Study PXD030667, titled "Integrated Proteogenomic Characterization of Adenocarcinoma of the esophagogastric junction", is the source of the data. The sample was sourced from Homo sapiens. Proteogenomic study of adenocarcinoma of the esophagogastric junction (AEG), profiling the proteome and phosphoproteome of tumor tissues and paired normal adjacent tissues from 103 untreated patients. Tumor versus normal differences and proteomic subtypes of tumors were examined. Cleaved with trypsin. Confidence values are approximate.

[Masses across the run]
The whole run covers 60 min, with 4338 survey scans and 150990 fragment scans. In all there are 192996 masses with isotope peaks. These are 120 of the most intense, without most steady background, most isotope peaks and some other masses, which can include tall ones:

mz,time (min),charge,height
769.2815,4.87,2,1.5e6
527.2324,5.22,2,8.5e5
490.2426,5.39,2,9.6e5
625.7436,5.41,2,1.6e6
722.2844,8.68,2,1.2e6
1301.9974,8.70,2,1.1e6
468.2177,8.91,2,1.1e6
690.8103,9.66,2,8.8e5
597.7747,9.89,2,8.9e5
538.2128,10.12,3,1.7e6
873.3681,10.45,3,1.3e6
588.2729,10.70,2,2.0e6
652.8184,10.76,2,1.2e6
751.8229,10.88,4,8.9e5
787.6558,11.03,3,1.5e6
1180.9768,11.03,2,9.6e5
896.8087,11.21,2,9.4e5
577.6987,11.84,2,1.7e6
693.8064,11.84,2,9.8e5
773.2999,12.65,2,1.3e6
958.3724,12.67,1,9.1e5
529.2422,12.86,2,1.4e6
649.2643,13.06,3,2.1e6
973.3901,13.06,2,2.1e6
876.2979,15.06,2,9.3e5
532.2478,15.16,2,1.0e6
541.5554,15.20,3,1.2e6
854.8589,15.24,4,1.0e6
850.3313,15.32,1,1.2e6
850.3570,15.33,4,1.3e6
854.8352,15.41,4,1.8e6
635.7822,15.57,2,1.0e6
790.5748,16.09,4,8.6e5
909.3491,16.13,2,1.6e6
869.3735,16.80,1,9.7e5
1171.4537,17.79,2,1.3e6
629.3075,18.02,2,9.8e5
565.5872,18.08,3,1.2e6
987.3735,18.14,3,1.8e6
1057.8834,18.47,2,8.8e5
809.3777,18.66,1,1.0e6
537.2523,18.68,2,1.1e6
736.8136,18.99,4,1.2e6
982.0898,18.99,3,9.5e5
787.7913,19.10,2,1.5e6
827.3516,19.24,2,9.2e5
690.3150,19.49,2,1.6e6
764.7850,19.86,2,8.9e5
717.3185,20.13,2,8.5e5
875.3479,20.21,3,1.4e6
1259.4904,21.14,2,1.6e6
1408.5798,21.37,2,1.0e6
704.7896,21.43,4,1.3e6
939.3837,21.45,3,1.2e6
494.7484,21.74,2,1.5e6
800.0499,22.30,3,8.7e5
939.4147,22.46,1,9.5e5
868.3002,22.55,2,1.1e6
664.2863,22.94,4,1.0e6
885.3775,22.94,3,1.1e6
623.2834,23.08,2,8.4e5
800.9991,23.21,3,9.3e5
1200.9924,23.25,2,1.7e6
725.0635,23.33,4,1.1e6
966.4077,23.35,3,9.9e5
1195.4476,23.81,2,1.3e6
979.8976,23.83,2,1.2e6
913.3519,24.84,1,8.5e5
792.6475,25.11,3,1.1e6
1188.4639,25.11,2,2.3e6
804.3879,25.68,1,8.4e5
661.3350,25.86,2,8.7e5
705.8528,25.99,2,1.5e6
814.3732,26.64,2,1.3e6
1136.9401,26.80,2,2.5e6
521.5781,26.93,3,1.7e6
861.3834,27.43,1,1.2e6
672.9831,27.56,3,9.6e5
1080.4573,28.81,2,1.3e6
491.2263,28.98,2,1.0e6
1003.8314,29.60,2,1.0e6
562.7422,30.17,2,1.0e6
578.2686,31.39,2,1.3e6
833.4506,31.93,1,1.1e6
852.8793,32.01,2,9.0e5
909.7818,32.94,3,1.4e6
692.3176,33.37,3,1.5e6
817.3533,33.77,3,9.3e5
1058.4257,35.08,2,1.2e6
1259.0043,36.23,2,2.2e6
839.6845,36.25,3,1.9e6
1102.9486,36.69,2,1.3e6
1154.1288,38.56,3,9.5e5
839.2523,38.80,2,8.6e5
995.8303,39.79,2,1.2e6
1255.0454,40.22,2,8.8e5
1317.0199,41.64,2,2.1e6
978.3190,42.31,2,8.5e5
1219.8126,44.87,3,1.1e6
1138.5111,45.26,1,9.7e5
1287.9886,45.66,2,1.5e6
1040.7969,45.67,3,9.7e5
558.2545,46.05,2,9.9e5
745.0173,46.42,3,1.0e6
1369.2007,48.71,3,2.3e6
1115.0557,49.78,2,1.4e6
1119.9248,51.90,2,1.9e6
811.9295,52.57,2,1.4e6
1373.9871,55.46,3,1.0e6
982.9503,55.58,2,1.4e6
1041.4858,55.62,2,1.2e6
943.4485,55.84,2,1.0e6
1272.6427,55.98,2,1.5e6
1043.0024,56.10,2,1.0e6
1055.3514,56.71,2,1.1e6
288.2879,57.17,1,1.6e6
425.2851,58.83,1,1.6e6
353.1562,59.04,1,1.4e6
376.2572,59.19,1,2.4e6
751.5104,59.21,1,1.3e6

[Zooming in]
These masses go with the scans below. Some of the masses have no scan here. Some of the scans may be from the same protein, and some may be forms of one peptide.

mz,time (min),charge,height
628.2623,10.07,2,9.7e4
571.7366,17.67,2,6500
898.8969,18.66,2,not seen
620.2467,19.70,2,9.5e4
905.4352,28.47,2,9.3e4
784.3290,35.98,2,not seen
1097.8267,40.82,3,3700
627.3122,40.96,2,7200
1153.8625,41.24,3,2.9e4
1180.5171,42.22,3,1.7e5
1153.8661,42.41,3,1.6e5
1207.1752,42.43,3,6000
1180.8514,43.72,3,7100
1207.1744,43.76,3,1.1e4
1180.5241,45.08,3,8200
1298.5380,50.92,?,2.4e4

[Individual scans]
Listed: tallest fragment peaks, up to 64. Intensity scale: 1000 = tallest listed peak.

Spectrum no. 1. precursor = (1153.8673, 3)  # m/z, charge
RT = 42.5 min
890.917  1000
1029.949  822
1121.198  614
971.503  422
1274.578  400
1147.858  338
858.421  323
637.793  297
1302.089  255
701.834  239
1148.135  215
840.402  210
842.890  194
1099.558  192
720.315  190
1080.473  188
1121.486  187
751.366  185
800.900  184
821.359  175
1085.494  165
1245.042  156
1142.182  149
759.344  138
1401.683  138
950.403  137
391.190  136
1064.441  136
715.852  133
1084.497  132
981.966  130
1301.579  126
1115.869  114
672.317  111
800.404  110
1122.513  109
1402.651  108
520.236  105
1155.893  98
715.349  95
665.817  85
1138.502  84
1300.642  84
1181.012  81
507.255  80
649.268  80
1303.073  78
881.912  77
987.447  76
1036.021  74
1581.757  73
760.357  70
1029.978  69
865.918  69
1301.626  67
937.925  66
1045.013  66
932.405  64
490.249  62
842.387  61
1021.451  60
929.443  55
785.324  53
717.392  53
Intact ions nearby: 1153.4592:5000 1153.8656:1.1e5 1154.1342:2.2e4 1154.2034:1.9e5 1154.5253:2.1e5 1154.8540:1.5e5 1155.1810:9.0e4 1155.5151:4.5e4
Ions assigned:
391.190	y3 +ESR
520.236	y4 +E
649.268	y5 +E
720.315	y6 +A
821.359	y7 +T
950.403	y8 +E
1064.441	y9 +N
1274.578	y11 +PL
637.793	y11^2+
1402.651	y12 +Q
701.834	y12^2+
842.387	y15^2+ +PPS
890.917	y16^2+ +P
1029.949	y18^2+ +PT[+79.9663]
1080.473	y19^2+ +T
1181.012	y21^2+ +SN
1245.042	y22^2+ +Q
1301.579	y23^2+ +I
672.317	b7
759.344	b8 +S
858.421	b9 +V
971.503	b10 +I
1099.558	b11 +Q
1300.642	b13 +SN
1401.683	b14 +T
932.405	y8-H2O
881.912	y16-H2O^2+
1021.451	y18-NH3^2+
840.402	b9-H2O
1581.757	b16-H3PO4
1121.198	precursor-H3PO4^3+
1147.858	precursor-H2O^3+
507.255	int PPPSQ
1302.089	y23^2+ isotope
Potential peptides:
1. APVSSTESVIQSNTPT[+79.9663]PPPSQPLNETAEEESR (highly likely)

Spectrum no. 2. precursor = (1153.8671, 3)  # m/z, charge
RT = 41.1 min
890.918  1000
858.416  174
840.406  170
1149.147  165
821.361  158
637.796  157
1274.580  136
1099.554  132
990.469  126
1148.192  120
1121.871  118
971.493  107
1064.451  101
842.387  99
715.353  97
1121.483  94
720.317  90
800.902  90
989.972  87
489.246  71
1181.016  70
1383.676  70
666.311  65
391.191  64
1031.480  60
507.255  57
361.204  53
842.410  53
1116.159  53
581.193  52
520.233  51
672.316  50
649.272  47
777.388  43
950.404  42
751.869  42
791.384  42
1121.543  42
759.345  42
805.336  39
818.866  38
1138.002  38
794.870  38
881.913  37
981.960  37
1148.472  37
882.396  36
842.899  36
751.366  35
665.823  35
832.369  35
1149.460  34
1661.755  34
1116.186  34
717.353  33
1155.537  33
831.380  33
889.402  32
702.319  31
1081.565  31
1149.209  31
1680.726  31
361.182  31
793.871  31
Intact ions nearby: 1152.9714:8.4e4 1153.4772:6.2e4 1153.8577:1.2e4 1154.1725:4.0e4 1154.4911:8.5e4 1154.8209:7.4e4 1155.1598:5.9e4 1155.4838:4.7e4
The same precursor as scan 1. A modification may sit on another residue here, which would move the fragments between the two sites. Recurring here: that scan's y7, y8, y9, y11, y11^2+, y15^2+, y16^2+ and y21^2+.
Ions assigned:
391.191	y3 +ESR
520.233	y4 +E
649.272	y5 +E
720.317	y6 +A
821.361	y7 +T
950.404	y8 +E
1064.451	y9 +N
1274.580	y11 +PL
637.796	y11^2+
793.871	y14^2+ +PSQ
842.387	y15^2+ +P
890.918	y16^2+ +P
989.972	y18^2+ +PT
1181.016	y21^2+ +SNT[+79.9663]
672.316	b7
759.345	b8 +S
858.416	b9 +V
971.493	b10 +I
1099.554	b11 +Q
881.913	y16-H2O^2+
882.396	y16-NH3^2+
1031.480	y19-H3PO4^2+
840.406	b9-H2O
1081.565	b11-H2O
1383.676	b14-H3PO4
1661.755	b16-H2O
1148.192	precursor-NH3^3+
507.255	int PPPSQ
990.469	y18^2+ isotope
Potential peptides:
1. APVSSTESVIQSNT[+79.9663]PTPPPSQPLNETAEEESR (highly likely)

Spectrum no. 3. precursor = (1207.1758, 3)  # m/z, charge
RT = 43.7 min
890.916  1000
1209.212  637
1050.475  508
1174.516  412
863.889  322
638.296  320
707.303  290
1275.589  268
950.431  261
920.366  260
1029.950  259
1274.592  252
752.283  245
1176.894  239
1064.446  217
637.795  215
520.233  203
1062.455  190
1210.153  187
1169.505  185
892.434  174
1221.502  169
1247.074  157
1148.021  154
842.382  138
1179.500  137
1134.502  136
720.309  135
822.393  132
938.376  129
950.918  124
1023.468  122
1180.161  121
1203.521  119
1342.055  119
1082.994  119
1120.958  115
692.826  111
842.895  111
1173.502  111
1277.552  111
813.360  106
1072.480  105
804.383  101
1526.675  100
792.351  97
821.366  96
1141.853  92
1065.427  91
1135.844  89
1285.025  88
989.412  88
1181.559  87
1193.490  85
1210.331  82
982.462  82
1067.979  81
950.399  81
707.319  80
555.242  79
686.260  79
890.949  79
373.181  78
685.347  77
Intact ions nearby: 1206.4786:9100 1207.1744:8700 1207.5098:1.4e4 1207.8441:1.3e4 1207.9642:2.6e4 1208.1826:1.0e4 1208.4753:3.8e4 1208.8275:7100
Ions assigned:
520.233	y4
720.309	y6 +AE
821.366	y7 +T
950.399	y8 +E
1064.446	y9 +N
1274.592	y11 +PL
637.795	y11^2+
842.382	y15^2+
890.916	y16^2+ +P
1029.950	y18^2+ +PT[+79.9663]
1285.025	y22^2+
752.283	b7
938.376	b9 +SV
373.181	y3-H2O
692.826	y12-H2O^2+
920.366	b9-H2O
1174.516	precursor-H3PO4^3+
638.296	y11^2+ isotope
1275.589	y11 isotope
Potential peptides:
1. APVSS[+79.9663]TESVIQSNT[+79.9663]PT[+79.9663]PPPSQPLNETAEEESR (less likely)
2. APVS[+79.9663]STESVIQSNT[+79.9663]PT[+79.9663]PPPSQPLNETAEEESR (less likely)
3. APVSS[+79.9663]TESVIQS[+79.9663]NTPT[+79.9663]PPPSQPLNETAEEESR (less likely)
4. APVS[+79.9663]STESVIQS[+79.9663]NTPT[+79.9663]PPPSQPLNETAEEESR (less likely)
Same sequence; the site is what is uncertain.

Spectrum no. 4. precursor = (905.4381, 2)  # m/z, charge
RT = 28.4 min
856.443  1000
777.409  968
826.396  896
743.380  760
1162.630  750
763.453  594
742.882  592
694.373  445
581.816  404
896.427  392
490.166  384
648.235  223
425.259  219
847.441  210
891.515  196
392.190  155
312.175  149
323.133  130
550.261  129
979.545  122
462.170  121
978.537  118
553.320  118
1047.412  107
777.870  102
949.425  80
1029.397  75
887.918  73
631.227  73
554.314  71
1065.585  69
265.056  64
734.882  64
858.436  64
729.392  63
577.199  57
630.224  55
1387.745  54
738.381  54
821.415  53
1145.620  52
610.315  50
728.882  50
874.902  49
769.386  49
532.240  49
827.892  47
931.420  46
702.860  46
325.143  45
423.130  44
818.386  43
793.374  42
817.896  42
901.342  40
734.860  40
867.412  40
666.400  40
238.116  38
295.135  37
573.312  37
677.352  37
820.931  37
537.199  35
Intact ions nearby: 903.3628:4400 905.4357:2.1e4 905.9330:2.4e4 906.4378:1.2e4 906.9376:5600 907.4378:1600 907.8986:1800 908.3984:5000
Ions assigned:
312.175	y2 +HR
425.259	y3 +I
553.320	y4 +Q
666.400	y5 +L
763.453	y6 +P
891.515	y7 +Q
978.537	y8 +S
1065.585	y9 +S
1162.630	y10 +P
581.816	y10^2+
1387.745	y12 +PQ
694.373	y12^2+
777.870	y13^2+ +S[+79.9663]
826.396	y14^2+ +P
423.130	b4
648.235	b6 +PQ
1047.412	b10
818.386	b15^2+
1145.620	y10-NH3
573.312	y10-NH3^2+
728.882	y13-H3PO4^2+
777.409	y14-H3PO4^2+
817.896	y14-NH3^2+
820.931	y15-H3PO4^2+
238.116	b3-H2O
550.261	b6-H3PO4
630.224	b6-H2O
901.342	b9-H2O
949.425	b10-H3PO4
1029.397	b10-H2O
769.386	b15-H3PO4^2+
856.443	precursor-H3PO4^2+
896.427	precursor-H2O^2+
265.056	int PS[+79.9663]
490.166	int PS[+79.9663]PQ
610.315	int PSSQPL
979.545	y8 isotope
Potential peptides:
1. ASPS[+79.9663]PQPSSQPLQIHR (almost certain)

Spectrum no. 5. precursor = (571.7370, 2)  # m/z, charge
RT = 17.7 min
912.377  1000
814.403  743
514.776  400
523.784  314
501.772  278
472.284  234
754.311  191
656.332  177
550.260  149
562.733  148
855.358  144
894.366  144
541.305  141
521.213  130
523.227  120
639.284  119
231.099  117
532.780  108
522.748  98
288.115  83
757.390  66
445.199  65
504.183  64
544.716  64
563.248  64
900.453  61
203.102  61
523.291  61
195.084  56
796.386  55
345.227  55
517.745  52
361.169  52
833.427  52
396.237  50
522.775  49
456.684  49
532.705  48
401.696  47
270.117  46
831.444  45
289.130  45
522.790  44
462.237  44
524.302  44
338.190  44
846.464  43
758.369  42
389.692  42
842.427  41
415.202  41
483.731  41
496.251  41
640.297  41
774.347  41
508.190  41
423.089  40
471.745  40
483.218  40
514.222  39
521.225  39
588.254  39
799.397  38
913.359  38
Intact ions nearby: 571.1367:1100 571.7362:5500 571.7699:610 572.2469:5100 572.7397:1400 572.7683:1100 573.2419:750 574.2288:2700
Ions assigned:
472.284	y4
639.284	y5 +S[+79.9663]
754.311	y6 +D
855.358	y7 +T
912.377	y8 +G
521.213	y9^2+ +E
231.099	b2 +TE
288.115	b3 +G
541.305	y5-H3PO4
656.332	y6-H3PO4
757.390	y7-H3PO4
814.403	y8-H3PO4
894.366	y8-H2O
203.102	a2
522.748	precursor-H3PO4^2+
562.733	precursor-H2O^2+
Potential peptides:
1. TEGTDS[+79.9663]PLSR (almost certain)

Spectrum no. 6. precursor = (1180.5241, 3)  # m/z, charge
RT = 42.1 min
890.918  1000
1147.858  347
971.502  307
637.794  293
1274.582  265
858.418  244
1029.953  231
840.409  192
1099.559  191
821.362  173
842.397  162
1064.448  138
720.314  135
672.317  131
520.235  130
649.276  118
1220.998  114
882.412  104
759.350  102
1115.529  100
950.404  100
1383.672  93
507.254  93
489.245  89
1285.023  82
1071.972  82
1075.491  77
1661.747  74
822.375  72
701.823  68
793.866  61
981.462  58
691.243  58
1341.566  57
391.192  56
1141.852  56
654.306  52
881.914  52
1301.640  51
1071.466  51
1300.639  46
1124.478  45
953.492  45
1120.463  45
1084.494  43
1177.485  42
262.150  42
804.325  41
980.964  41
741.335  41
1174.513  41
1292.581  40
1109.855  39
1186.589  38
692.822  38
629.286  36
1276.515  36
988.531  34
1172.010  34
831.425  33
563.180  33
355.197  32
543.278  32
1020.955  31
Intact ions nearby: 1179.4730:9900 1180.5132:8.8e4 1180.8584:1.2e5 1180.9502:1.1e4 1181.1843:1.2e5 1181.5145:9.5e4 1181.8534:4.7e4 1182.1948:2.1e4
Against scan 1, this peptide measures about 79.97 Da heavier. The peaks in common include scan 1's y8, y9, y11, y11^2+, y12^2+, y15^2+, y16^2+ and y18^2+. Moved by the same mass, divided by the ion's charge: that scan's y19^2+ to 1120.463, y21^2+ to 1220.998, y22^2+ to 1285.023, y23^2+ to 1341.566.
Ions assigned:
262.150	y2 +SR
391.192	y3 +E
520.235	y4 +E
649.276	y5 +E
720.314	y6 +A
821.362	y7 +T
950.404	y8 +E
1064.448	y9 +N
1274.582	y11 +PL
637.794	y11^2+
701.823	y12^2+ +Q
793.866	y14^2+ +PS
842.397	y15^2+ +P
890.918	y16^2+ +P
1029.953	y18^2+ +PT[+79.9663]
1120.463	y19^2+ +T[+79.9663]
1177.485	y20^2+ +N
1220.998	y21^2+ +S
1285.023	y22^2+ +Q
1341.566	y23^2+ +I
355.197	b4
543.278	b6 +ST
672.317	b7 +E
759.350	b8 +S
858.418	b9 +V
971.502	b10 +I
1099.559	b11 +Q
1186.589	b12 +S
1300.639	b13 +N
629.286	y11-NH3^2+
692.822	y12-H2O^2+
881.914	y16-H2O^2+
882.412	y16-NH3^2+
980.964	y18-H3PO4^2+
1020.955	y18-H2O^2+
1071.466	y19-H3PO4^2+
1172.010	y21-H3PO4^2+
1276.515	y22-NH3^2+
1292.581	y23-H3PO4^2+
654.306	b7-H2O
741.335	b8-H2O
840.409	b9-H2O
953.492	b10-H2O
1383.672	b14-H3PO4
1661.747	b16-H3PO4
1147.858	precursor-H3PO4^3+
1174.513	precursor-H2O^3+
507.254	int PPPSQ
981.462	y18-H3PO4^2+ isotope
1071.972	y19-H3PO4^2+ isotope
1301.640	b13 isotope
Potential peptides:
1. APVSSTESVIQSNT[+79.9663]PT[+79.9663]PPPSQPLNETAEEESR (almost certain)

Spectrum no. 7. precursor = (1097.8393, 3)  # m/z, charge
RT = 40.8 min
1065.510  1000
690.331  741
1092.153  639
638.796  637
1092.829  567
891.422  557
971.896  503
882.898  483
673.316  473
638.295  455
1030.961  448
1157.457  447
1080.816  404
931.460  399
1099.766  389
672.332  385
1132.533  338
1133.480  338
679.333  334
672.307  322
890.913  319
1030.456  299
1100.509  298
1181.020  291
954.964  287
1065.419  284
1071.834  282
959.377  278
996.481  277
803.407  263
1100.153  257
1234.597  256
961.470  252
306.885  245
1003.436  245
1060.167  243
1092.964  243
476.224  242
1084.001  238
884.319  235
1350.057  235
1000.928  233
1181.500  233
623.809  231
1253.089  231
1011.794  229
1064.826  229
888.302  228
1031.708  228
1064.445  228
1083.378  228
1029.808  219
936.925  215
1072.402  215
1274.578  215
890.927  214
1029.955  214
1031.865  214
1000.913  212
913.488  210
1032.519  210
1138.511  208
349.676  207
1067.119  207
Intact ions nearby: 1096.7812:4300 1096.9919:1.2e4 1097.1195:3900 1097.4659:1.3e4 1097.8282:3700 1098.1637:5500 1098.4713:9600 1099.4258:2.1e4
Ions assigned:
1064.445	y9
1274.578	y11 +PL
890.927	y16^2+
1029.955	y18^2+ +PT[+79.9663]
1181.020	y21^2+ +SNT
690.331	b7
803.407	b8 +I
931.460	b9 +Q
1132.533	b11 +SN
672.332	b7-H2O
1092.153	precursor-NH3^3+
1030.456	y18^2+ isotope
1030.961	y18^2+ 2nd isotope
Potential peptides:
1. VSSTESVIQSNTPT[+79.9663]PPPSQPLNETAEEESR (about even)
2. VSSTESVIQSNT[+79.9663]PTPPPSQPLNETAEEESR (less likely)
3. VSSTESVIQSNTPTPPPS[+79.9663]QPLNETAEEESR (less likely)
Same sequence; the site is what is uncertain.

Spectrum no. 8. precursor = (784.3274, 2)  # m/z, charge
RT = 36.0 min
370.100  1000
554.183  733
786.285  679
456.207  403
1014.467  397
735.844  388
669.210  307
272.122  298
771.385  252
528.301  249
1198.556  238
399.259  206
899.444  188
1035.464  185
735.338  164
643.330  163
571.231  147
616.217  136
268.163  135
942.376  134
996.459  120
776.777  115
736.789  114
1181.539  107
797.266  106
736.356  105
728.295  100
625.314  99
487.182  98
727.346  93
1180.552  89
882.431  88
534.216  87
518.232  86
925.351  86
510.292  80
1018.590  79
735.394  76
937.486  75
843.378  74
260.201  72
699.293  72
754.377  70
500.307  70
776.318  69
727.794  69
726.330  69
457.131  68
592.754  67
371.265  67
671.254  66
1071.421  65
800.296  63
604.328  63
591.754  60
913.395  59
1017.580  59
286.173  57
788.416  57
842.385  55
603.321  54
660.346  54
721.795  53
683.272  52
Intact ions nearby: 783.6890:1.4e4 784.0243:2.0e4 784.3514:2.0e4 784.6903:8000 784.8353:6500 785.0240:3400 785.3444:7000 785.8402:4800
Ions assigned:
370.100	y3 +PSS[+79.9663]
457.131	y4 +S
554.183	y5 +P
669.210	y6 +D
797.266	y7 +Q
286.173	b3 +ATL
399.259	b4 +L
528.301	b5 +E
643.330	b6 +D
771.385	b7 +Q
899.444	b8 +Q
1014.467	b9 +D
1198.556	b11 +PS
272.122	y3-H3PO4
456.207	y5-H3PO4
571.231	y6-H3PO4
699.293	y7-H3PO4
942.376	y9-H3PO4
1071.421	y10-H3PO4
268.163	b3-H2O
510.292	b5-H2O
625.314	b6-H2O
996.459	b9-H2O
1180.552	b11-H2O
371.265	a4
500.307	a5
735.338	precursor-H3PO4^2+
Potential peptides:
1. ATLLEDQQDPSPSS[+79.9663] (more likely than not)
2. ATLLEDQQDPSPS[+79.9663]S (less likely)
Same sequence; the site is what is uncertain.

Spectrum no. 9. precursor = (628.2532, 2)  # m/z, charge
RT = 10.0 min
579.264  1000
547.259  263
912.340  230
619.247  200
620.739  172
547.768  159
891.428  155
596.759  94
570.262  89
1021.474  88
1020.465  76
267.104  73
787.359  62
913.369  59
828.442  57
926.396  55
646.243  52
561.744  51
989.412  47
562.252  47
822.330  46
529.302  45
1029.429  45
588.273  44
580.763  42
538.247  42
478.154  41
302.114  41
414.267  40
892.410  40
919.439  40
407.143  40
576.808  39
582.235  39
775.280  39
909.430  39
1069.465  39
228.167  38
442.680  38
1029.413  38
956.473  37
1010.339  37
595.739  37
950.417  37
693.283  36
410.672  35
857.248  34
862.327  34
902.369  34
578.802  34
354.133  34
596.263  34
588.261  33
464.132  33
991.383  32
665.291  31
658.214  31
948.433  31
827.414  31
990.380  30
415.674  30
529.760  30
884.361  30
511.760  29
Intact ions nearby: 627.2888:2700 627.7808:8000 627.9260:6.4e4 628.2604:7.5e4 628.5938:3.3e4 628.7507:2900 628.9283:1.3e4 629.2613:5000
Ions assigned:
902.369	y7
989.412	y8 +S
267.104	b2 +HE
1010.339	b8
414.267	y4-H3PO4
529.302	y5-H3PO4
884.361	y7-H2O
442.680	y7-H2O^2+
891.428	y8-H3PO4
1020.465	y9-H3PO4
407.143	b7-H3PO4^2+
912.340	b8-H3PO4
579.264	precursor-H3PO4^2+
619.247	precursor-H2O^2+
1021.474	y9-H3PO4 isotope
Potential peptides:
1. HESQM[+15.9949]DS[+79.9663]VVK (almost certain)

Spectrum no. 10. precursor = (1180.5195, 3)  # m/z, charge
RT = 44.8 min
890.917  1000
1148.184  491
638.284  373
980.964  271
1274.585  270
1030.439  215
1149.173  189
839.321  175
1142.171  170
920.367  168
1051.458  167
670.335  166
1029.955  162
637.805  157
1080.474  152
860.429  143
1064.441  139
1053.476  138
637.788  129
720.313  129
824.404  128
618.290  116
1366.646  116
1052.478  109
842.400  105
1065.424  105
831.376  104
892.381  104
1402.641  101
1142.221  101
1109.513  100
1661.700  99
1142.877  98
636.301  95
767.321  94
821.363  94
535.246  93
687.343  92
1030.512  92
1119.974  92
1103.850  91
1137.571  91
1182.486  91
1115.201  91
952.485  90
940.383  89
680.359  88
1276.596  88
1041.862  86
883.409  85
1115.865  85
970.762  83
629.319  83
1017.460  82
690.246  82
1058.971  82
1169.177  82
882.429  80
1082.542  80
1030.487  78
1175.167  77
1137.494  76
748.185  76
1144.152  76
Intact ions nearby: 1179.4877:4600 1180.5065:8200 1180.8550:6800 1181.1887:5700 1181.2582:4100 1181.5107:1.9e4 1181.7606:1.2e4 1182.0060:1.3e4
Ions assigned:
720.313	y6
821.363	y7 +T
1064.441	y9 +NE
1274.585	y11 +PL
637.805	y11^2+
1402.641	y12 +Q
842.400	y15^2+ +PPS
890.917	y16^2+ +P
1029.955	y18^2+ +PT[+79.9663]
1080.474	y19^2+ +T
1137.494	y20^2+ +N
839.321	b8
1051.458	b10 +VI
980.964	y18-H3PO4^2+
920.367	b9-H2O
Potential peptides:
1. APVSS[+79.9663]TESVIQSNTPT[+79.9663]PPPSQPLNETAEEESR (less likely)
2. APVS[+79.9663]STESVIQSNTPT[+79.9663]PPPSQPLNETAEEESR (less likely)
3. APVSST[+79.9663]ESVIQSNTPT[+79.9663]PPPSQPLNETAEEESR (less likely)
4. APVSSTES[+79.9663]VIQSNTPT[+79.9663]PPPSQPLNETAEEESR (less likely)
Same sequence; the site is what is uncertain.

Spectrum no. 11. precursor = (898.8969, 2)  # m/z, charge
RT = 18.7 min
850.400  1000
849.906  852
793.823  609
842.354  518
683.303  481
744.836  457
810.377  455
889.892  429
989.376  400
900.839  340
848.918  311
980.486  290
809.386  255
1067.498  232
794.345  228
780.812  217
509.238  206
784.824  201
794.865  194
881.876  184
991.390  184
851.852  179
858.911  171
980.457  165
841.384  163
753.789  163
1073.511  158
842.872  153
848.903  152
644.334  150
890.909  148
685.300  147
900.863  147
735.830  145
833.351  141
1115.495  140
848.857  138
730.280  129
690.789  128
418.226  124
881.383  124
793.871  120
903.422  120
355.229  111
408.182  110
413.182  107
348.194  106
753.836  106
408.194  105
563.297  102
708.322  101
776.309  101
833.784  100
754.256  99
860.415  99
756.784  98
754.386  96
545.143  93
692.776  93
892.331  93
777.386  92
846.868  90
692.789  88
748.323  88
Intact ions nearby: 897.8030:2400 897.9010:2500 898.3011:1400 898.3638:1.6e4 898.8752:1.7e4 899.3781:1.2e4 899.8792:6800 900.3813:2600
Ions assigned:
408.194	y3 +C[+57.0215]TK
509.238	y4 +T
683.303	y6 +SS
980.486	y9 +PTV
1067.498	y10 +S
793.823	y14^2+
842.354	y15^2+ +P
563.297	b5
730.280	b6 +S[+79.9663]
744.836	y14-H3PO4^2+
784.824	y14-H2O^2+
833.351	y15-H2O^2+
849.906	precursor-H3PO4^2+
889.892	precursor-H2O^2+
850.400	precursor-H3PO4^2+ isotope
Potential peptides:
1. LPHSQS[+79.9663]SPTVSSTC[+57.0215]TK (highly likely)
2. LPHS[+79.9663]QSSPTVSSTC[+57.0215]TK (less likely)
Same sequence; the site is what is uncertain.

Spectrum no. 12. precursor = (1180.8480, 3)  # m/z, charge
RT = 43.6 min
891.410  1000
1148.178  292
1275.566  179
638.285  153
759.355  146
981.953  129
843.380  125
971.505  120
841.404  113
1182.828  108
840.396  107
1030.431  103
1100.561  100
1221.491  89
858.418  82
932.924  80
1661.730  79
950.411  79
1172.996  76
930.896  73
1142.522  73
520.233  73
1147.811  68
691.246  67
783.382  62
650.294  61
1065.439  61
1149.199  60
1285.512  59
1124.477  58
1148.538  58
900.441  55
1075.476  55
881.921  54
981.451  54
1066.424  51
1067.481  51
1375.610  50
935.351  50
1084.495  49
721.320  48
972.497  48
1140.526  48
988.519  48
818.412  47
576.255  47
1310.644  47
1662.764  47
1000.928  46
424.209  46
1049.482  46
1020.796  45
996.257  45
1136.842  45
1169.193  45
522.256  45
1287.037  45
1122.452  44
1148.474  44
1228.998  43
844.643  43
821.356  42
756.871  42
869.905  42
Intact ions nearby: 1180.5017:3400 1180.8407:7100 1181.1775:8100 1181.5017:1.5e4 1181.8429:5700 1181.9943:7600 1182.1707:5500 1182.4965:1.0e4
Against scan 6, the neutral mass is about 0.97 Da heavier. The peaks in common include scan 6's b8, b9, b10, y4, y7 and y8. Moved by the same mass, divided by the ion's charge: that scan's y9 to 1065.439, y11 to 1275.566, y11^2+ to 638.285, y18^2+ to 1030.431, y21^2+ to 1221.491.
Ions assigned:
520.233	y4
821.356	y7 +TAE
950.411	y8 +E
1065.439	y9 +N[+0.9840]
1275.566	y11 +PL
638.285	y11^2+
1030.431	y18^2+
1221.491	y21^2+ +SNT[+79.9663]
1285.512	y22^2+ +Q
759.355	b8
858.418	b9 +V
971.505	b10 +I
932.924	y17-H3PO4^2+
981.451	y18-H3PO4^2+
840.396	b9-H2O
1661.730	b16-H2O
1148.178	precursor-H3PO4^3+
841.404	b9-H2O isotope
Potential peptides:
1. APVSSTESVIQSNT[+79.9663]PTPPPS[+79.9663]QPLN[+0.9840]ETAEEESR (highly likely)

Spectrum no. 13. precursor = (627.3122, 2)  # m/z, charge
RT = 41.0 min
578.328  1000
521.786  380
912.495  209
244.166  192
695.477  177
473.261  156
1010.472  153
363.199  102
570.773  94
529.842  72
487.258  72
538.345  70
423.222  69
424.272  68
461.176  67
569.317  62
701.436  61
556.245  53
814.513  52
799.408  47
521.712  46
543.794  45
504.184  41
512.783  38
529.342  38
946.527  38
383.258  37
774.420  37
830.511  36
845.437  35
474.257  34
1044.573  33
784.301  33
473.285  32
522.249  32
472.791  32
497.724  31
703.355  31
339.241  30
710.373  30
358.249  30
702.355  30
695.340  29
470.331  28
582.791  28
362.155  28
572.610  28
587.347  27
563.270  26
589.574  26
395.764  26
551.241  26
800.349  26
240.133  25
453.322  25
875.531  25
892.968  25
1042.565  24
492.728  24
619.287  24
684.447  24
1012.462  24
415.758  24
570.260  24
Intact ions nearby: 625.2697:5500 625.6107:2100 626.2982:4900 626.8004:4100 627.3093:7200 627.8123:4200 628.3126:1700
Ions assigned:
244.166	y2 +PK
470.331	y4 +LI
695.477	y6 +PK
522.249	y8^2+ +S[+79.9663]T[+79.9663]
570.773	y9^2+ +P
784.301	b6
1010.472	b8 +LI
339.241	y3-H2O
473.261	y8-H3PO4^2+
1042.565	y9-H3PO4
521.786	y9-H3PO4^2+
461.176	b4-H3PO4
799.408	b7-H3PO4
912.495	b8-H3PO4
578.328	precursor-H3PO4^2+
Potential peptides:
1. IPS[+79.9663]T[+79.9663]PKLIPK (almost certain)

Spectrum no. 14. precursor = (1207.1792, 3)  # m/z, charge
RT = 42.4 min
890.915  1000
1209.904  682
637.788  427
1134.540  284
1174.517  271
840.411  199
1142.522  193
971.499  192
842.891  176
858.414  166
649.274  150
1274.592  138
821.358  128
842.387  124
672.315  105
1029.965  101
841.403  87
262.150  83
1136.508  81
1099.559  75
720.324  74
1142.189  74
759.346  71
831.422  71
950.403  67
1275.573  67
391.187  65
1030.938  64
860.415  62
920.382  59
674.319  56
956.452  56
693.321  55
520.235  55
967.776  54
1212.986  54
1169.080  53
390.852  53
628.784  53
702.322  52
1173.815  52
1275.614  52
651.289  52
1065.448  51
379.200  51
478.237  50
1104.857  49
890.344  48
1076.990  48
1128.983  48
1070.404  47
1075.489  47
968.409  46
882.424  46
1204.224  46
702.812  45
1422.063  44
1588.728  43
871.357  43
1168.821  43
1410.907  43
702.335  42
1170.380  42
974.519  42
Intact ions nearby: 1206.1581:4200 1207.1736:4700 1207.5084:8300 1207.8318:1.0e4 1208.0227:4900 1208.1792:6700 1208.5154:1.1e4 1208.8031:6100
Relative to scan 6, the neutral mass is about 79.97 Da heavier. Shared peaks include that scan's y5, y7, y8, y11, y11^2+, y15^2+, y16^2+ and y18^2+.
Ions assigned:
262.150	y2 +SR
391.187	y3 +E
520.235	y4 +E
649.274	y5 +E
821.358	y7 +TA
950.403	y8 +E
1274.592	y11 +PLN
637.788	y11^2+
842.387	y15^2+
890.915	y16^2+ +P
1029.965	y18^2+ +PT[+79.9663]
672.315	b7
759.346	b8 +S
858.414	b9 +V
971.499	b10 +I
1099.559	b11 +Q
628.784	y11-H2O^2+
1422.063	y24-H2O^2+
840.411	b9-H2O
1174.517	precursor-H3PO4^3+
842.891	y15^2+ isotope
Potential peptides:
1. APVSSTESVIQS[+79.9663]NT[+79.9663]PT[+79.9663]PPPSQPLNETAEEESR (highly likely)

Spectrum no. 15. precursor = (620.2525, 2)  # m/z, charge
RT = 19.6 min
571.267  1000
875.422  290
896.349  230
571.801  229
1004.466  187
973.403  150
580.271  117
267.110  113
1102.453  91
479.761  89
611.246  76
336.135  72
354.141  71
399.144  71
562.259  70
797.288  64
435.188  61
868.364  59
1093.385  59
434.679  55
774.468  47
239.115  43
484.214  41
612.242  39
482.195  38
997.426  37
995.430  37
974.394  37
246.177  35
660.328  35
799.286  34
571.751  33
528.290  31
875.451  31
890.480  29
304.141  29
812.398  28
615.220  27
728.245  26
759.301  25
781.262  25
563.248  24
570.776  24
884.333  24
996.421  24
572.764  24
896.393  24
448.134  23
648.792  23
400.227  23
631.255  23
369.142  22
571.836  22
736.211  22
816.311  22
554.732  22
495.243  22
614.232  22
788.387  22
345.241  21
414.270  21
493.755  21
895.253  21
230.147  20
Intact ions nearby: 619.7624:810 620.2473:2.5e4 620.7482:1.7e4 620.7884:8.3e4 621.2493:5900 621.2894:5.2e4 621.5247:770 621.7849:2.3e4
Ions assigned:
246.177	y2 +VK
973.403	y8
1102.453	y9 +E
267.110	b2 +HE
354.141	b3 +S
482.195	b4 +Q
895.253	b7 +MDS[+79.9663]
448.134	b7^2+
1093.385	b9 +VV
414.270	y4-H3PO4
660.328	y6-H3PO4
788.387	y7-H3PO4
868.364	y7-H2O
434.679	y7-H2O^2+
875.422	y8-H3PO4
1004.466	y9-H3PO4
336.135	b3-H2O
797.288	b7-H3PO4
399.144	b7-H3PO4^2+
896.349	b8-H3PO4
995.430	b9-H3PO4
239.115	a2
571.267	precursor-H3PO4^2+
611.246	precursor-H2O^2+
Potential peptides:
1. HESQMDS[+79.9663]VVK (almost certain)

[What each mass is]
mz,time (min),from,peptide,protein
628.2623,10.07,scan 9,HESQM[+15.9949]DS[+79.9663]VVK,REEP5
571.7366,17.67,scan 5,TEGTDS[+79.9663]PLSR,DIXDC1
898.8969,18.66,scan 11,LPHSQS[+79.9663]SPTVSSTC[+57.0215]TK (site uncertain),DIXDC1
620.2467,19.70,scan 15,HESQMDS[+79.9663]VVK,REEP5
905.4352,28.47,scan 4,ASPS[+79.9663]PQPSSQPLQIHR,EML4
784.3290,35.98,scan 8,ATLLEDQQDPSPSS[+79.9663] (site uncertain),EML4
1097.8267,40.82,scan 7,VSSTESVIQSNTPT[+79.9663]PPPSQPLNETAEEESR (only a guess),"EML4, if the peptide is right"
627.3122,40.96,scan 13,IPS[+79.9663]T[+79.9663]PKLIPK,EML4
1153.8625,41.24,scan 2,APVSSTESVIQSNT[+79.9663]PTPPPSQPLNETAEEESR,EML4
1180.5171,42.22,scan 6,APVSSTESVIQSNT[+79.9663]PT[+79.9663]PPPSQPLNETAEEESR,EML4
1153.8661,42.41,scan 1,APVSSTESVIQSNTPT[+79.9663]PPPSQPLNETAEEESR,EML4
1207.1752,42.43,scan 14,APVSSTESVIQS[+79.9663]NT[+79.9663]PT[+79.9663]PPPSQPLNETAEEESR,EML4
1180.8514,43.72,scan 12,APVSSTESVIQSNT[+79.9663]PTPPPS[+79.9663]QPLN[+0.9840]ETAEEESR,EML4
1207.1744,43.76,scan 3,APVSS[+79.9663]TESVIQSNT[+79.9663]PT[+79.9663]PPPSQPLNETAEEESR (only a guess),"EML4, if the peptide is right"
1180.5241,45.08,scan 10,APVSS[+79.9663]TESVIQSNTPT[+79.9663]PPPSQPLNETAEEESR (site uncertain),EML4
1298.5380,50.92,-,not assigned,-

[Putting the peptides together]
- Scans 1, 2, 4, 6, 8, 10, 12, 13 and 14: 4 peptides of Echinoderm microtubule-associated protein-like 4 (EML4, Q9HC35). These scans cover residues 143-158, 198-207, 884-915 and 968-981 of its 981 residues. Scans 3 and 7 may belong here too.
- Scans 5 and 11: 2 peptides of Dixin (DIXDC1, Q155Q3). These scans cover residues 256-265 and 587-602 of its 683 residues.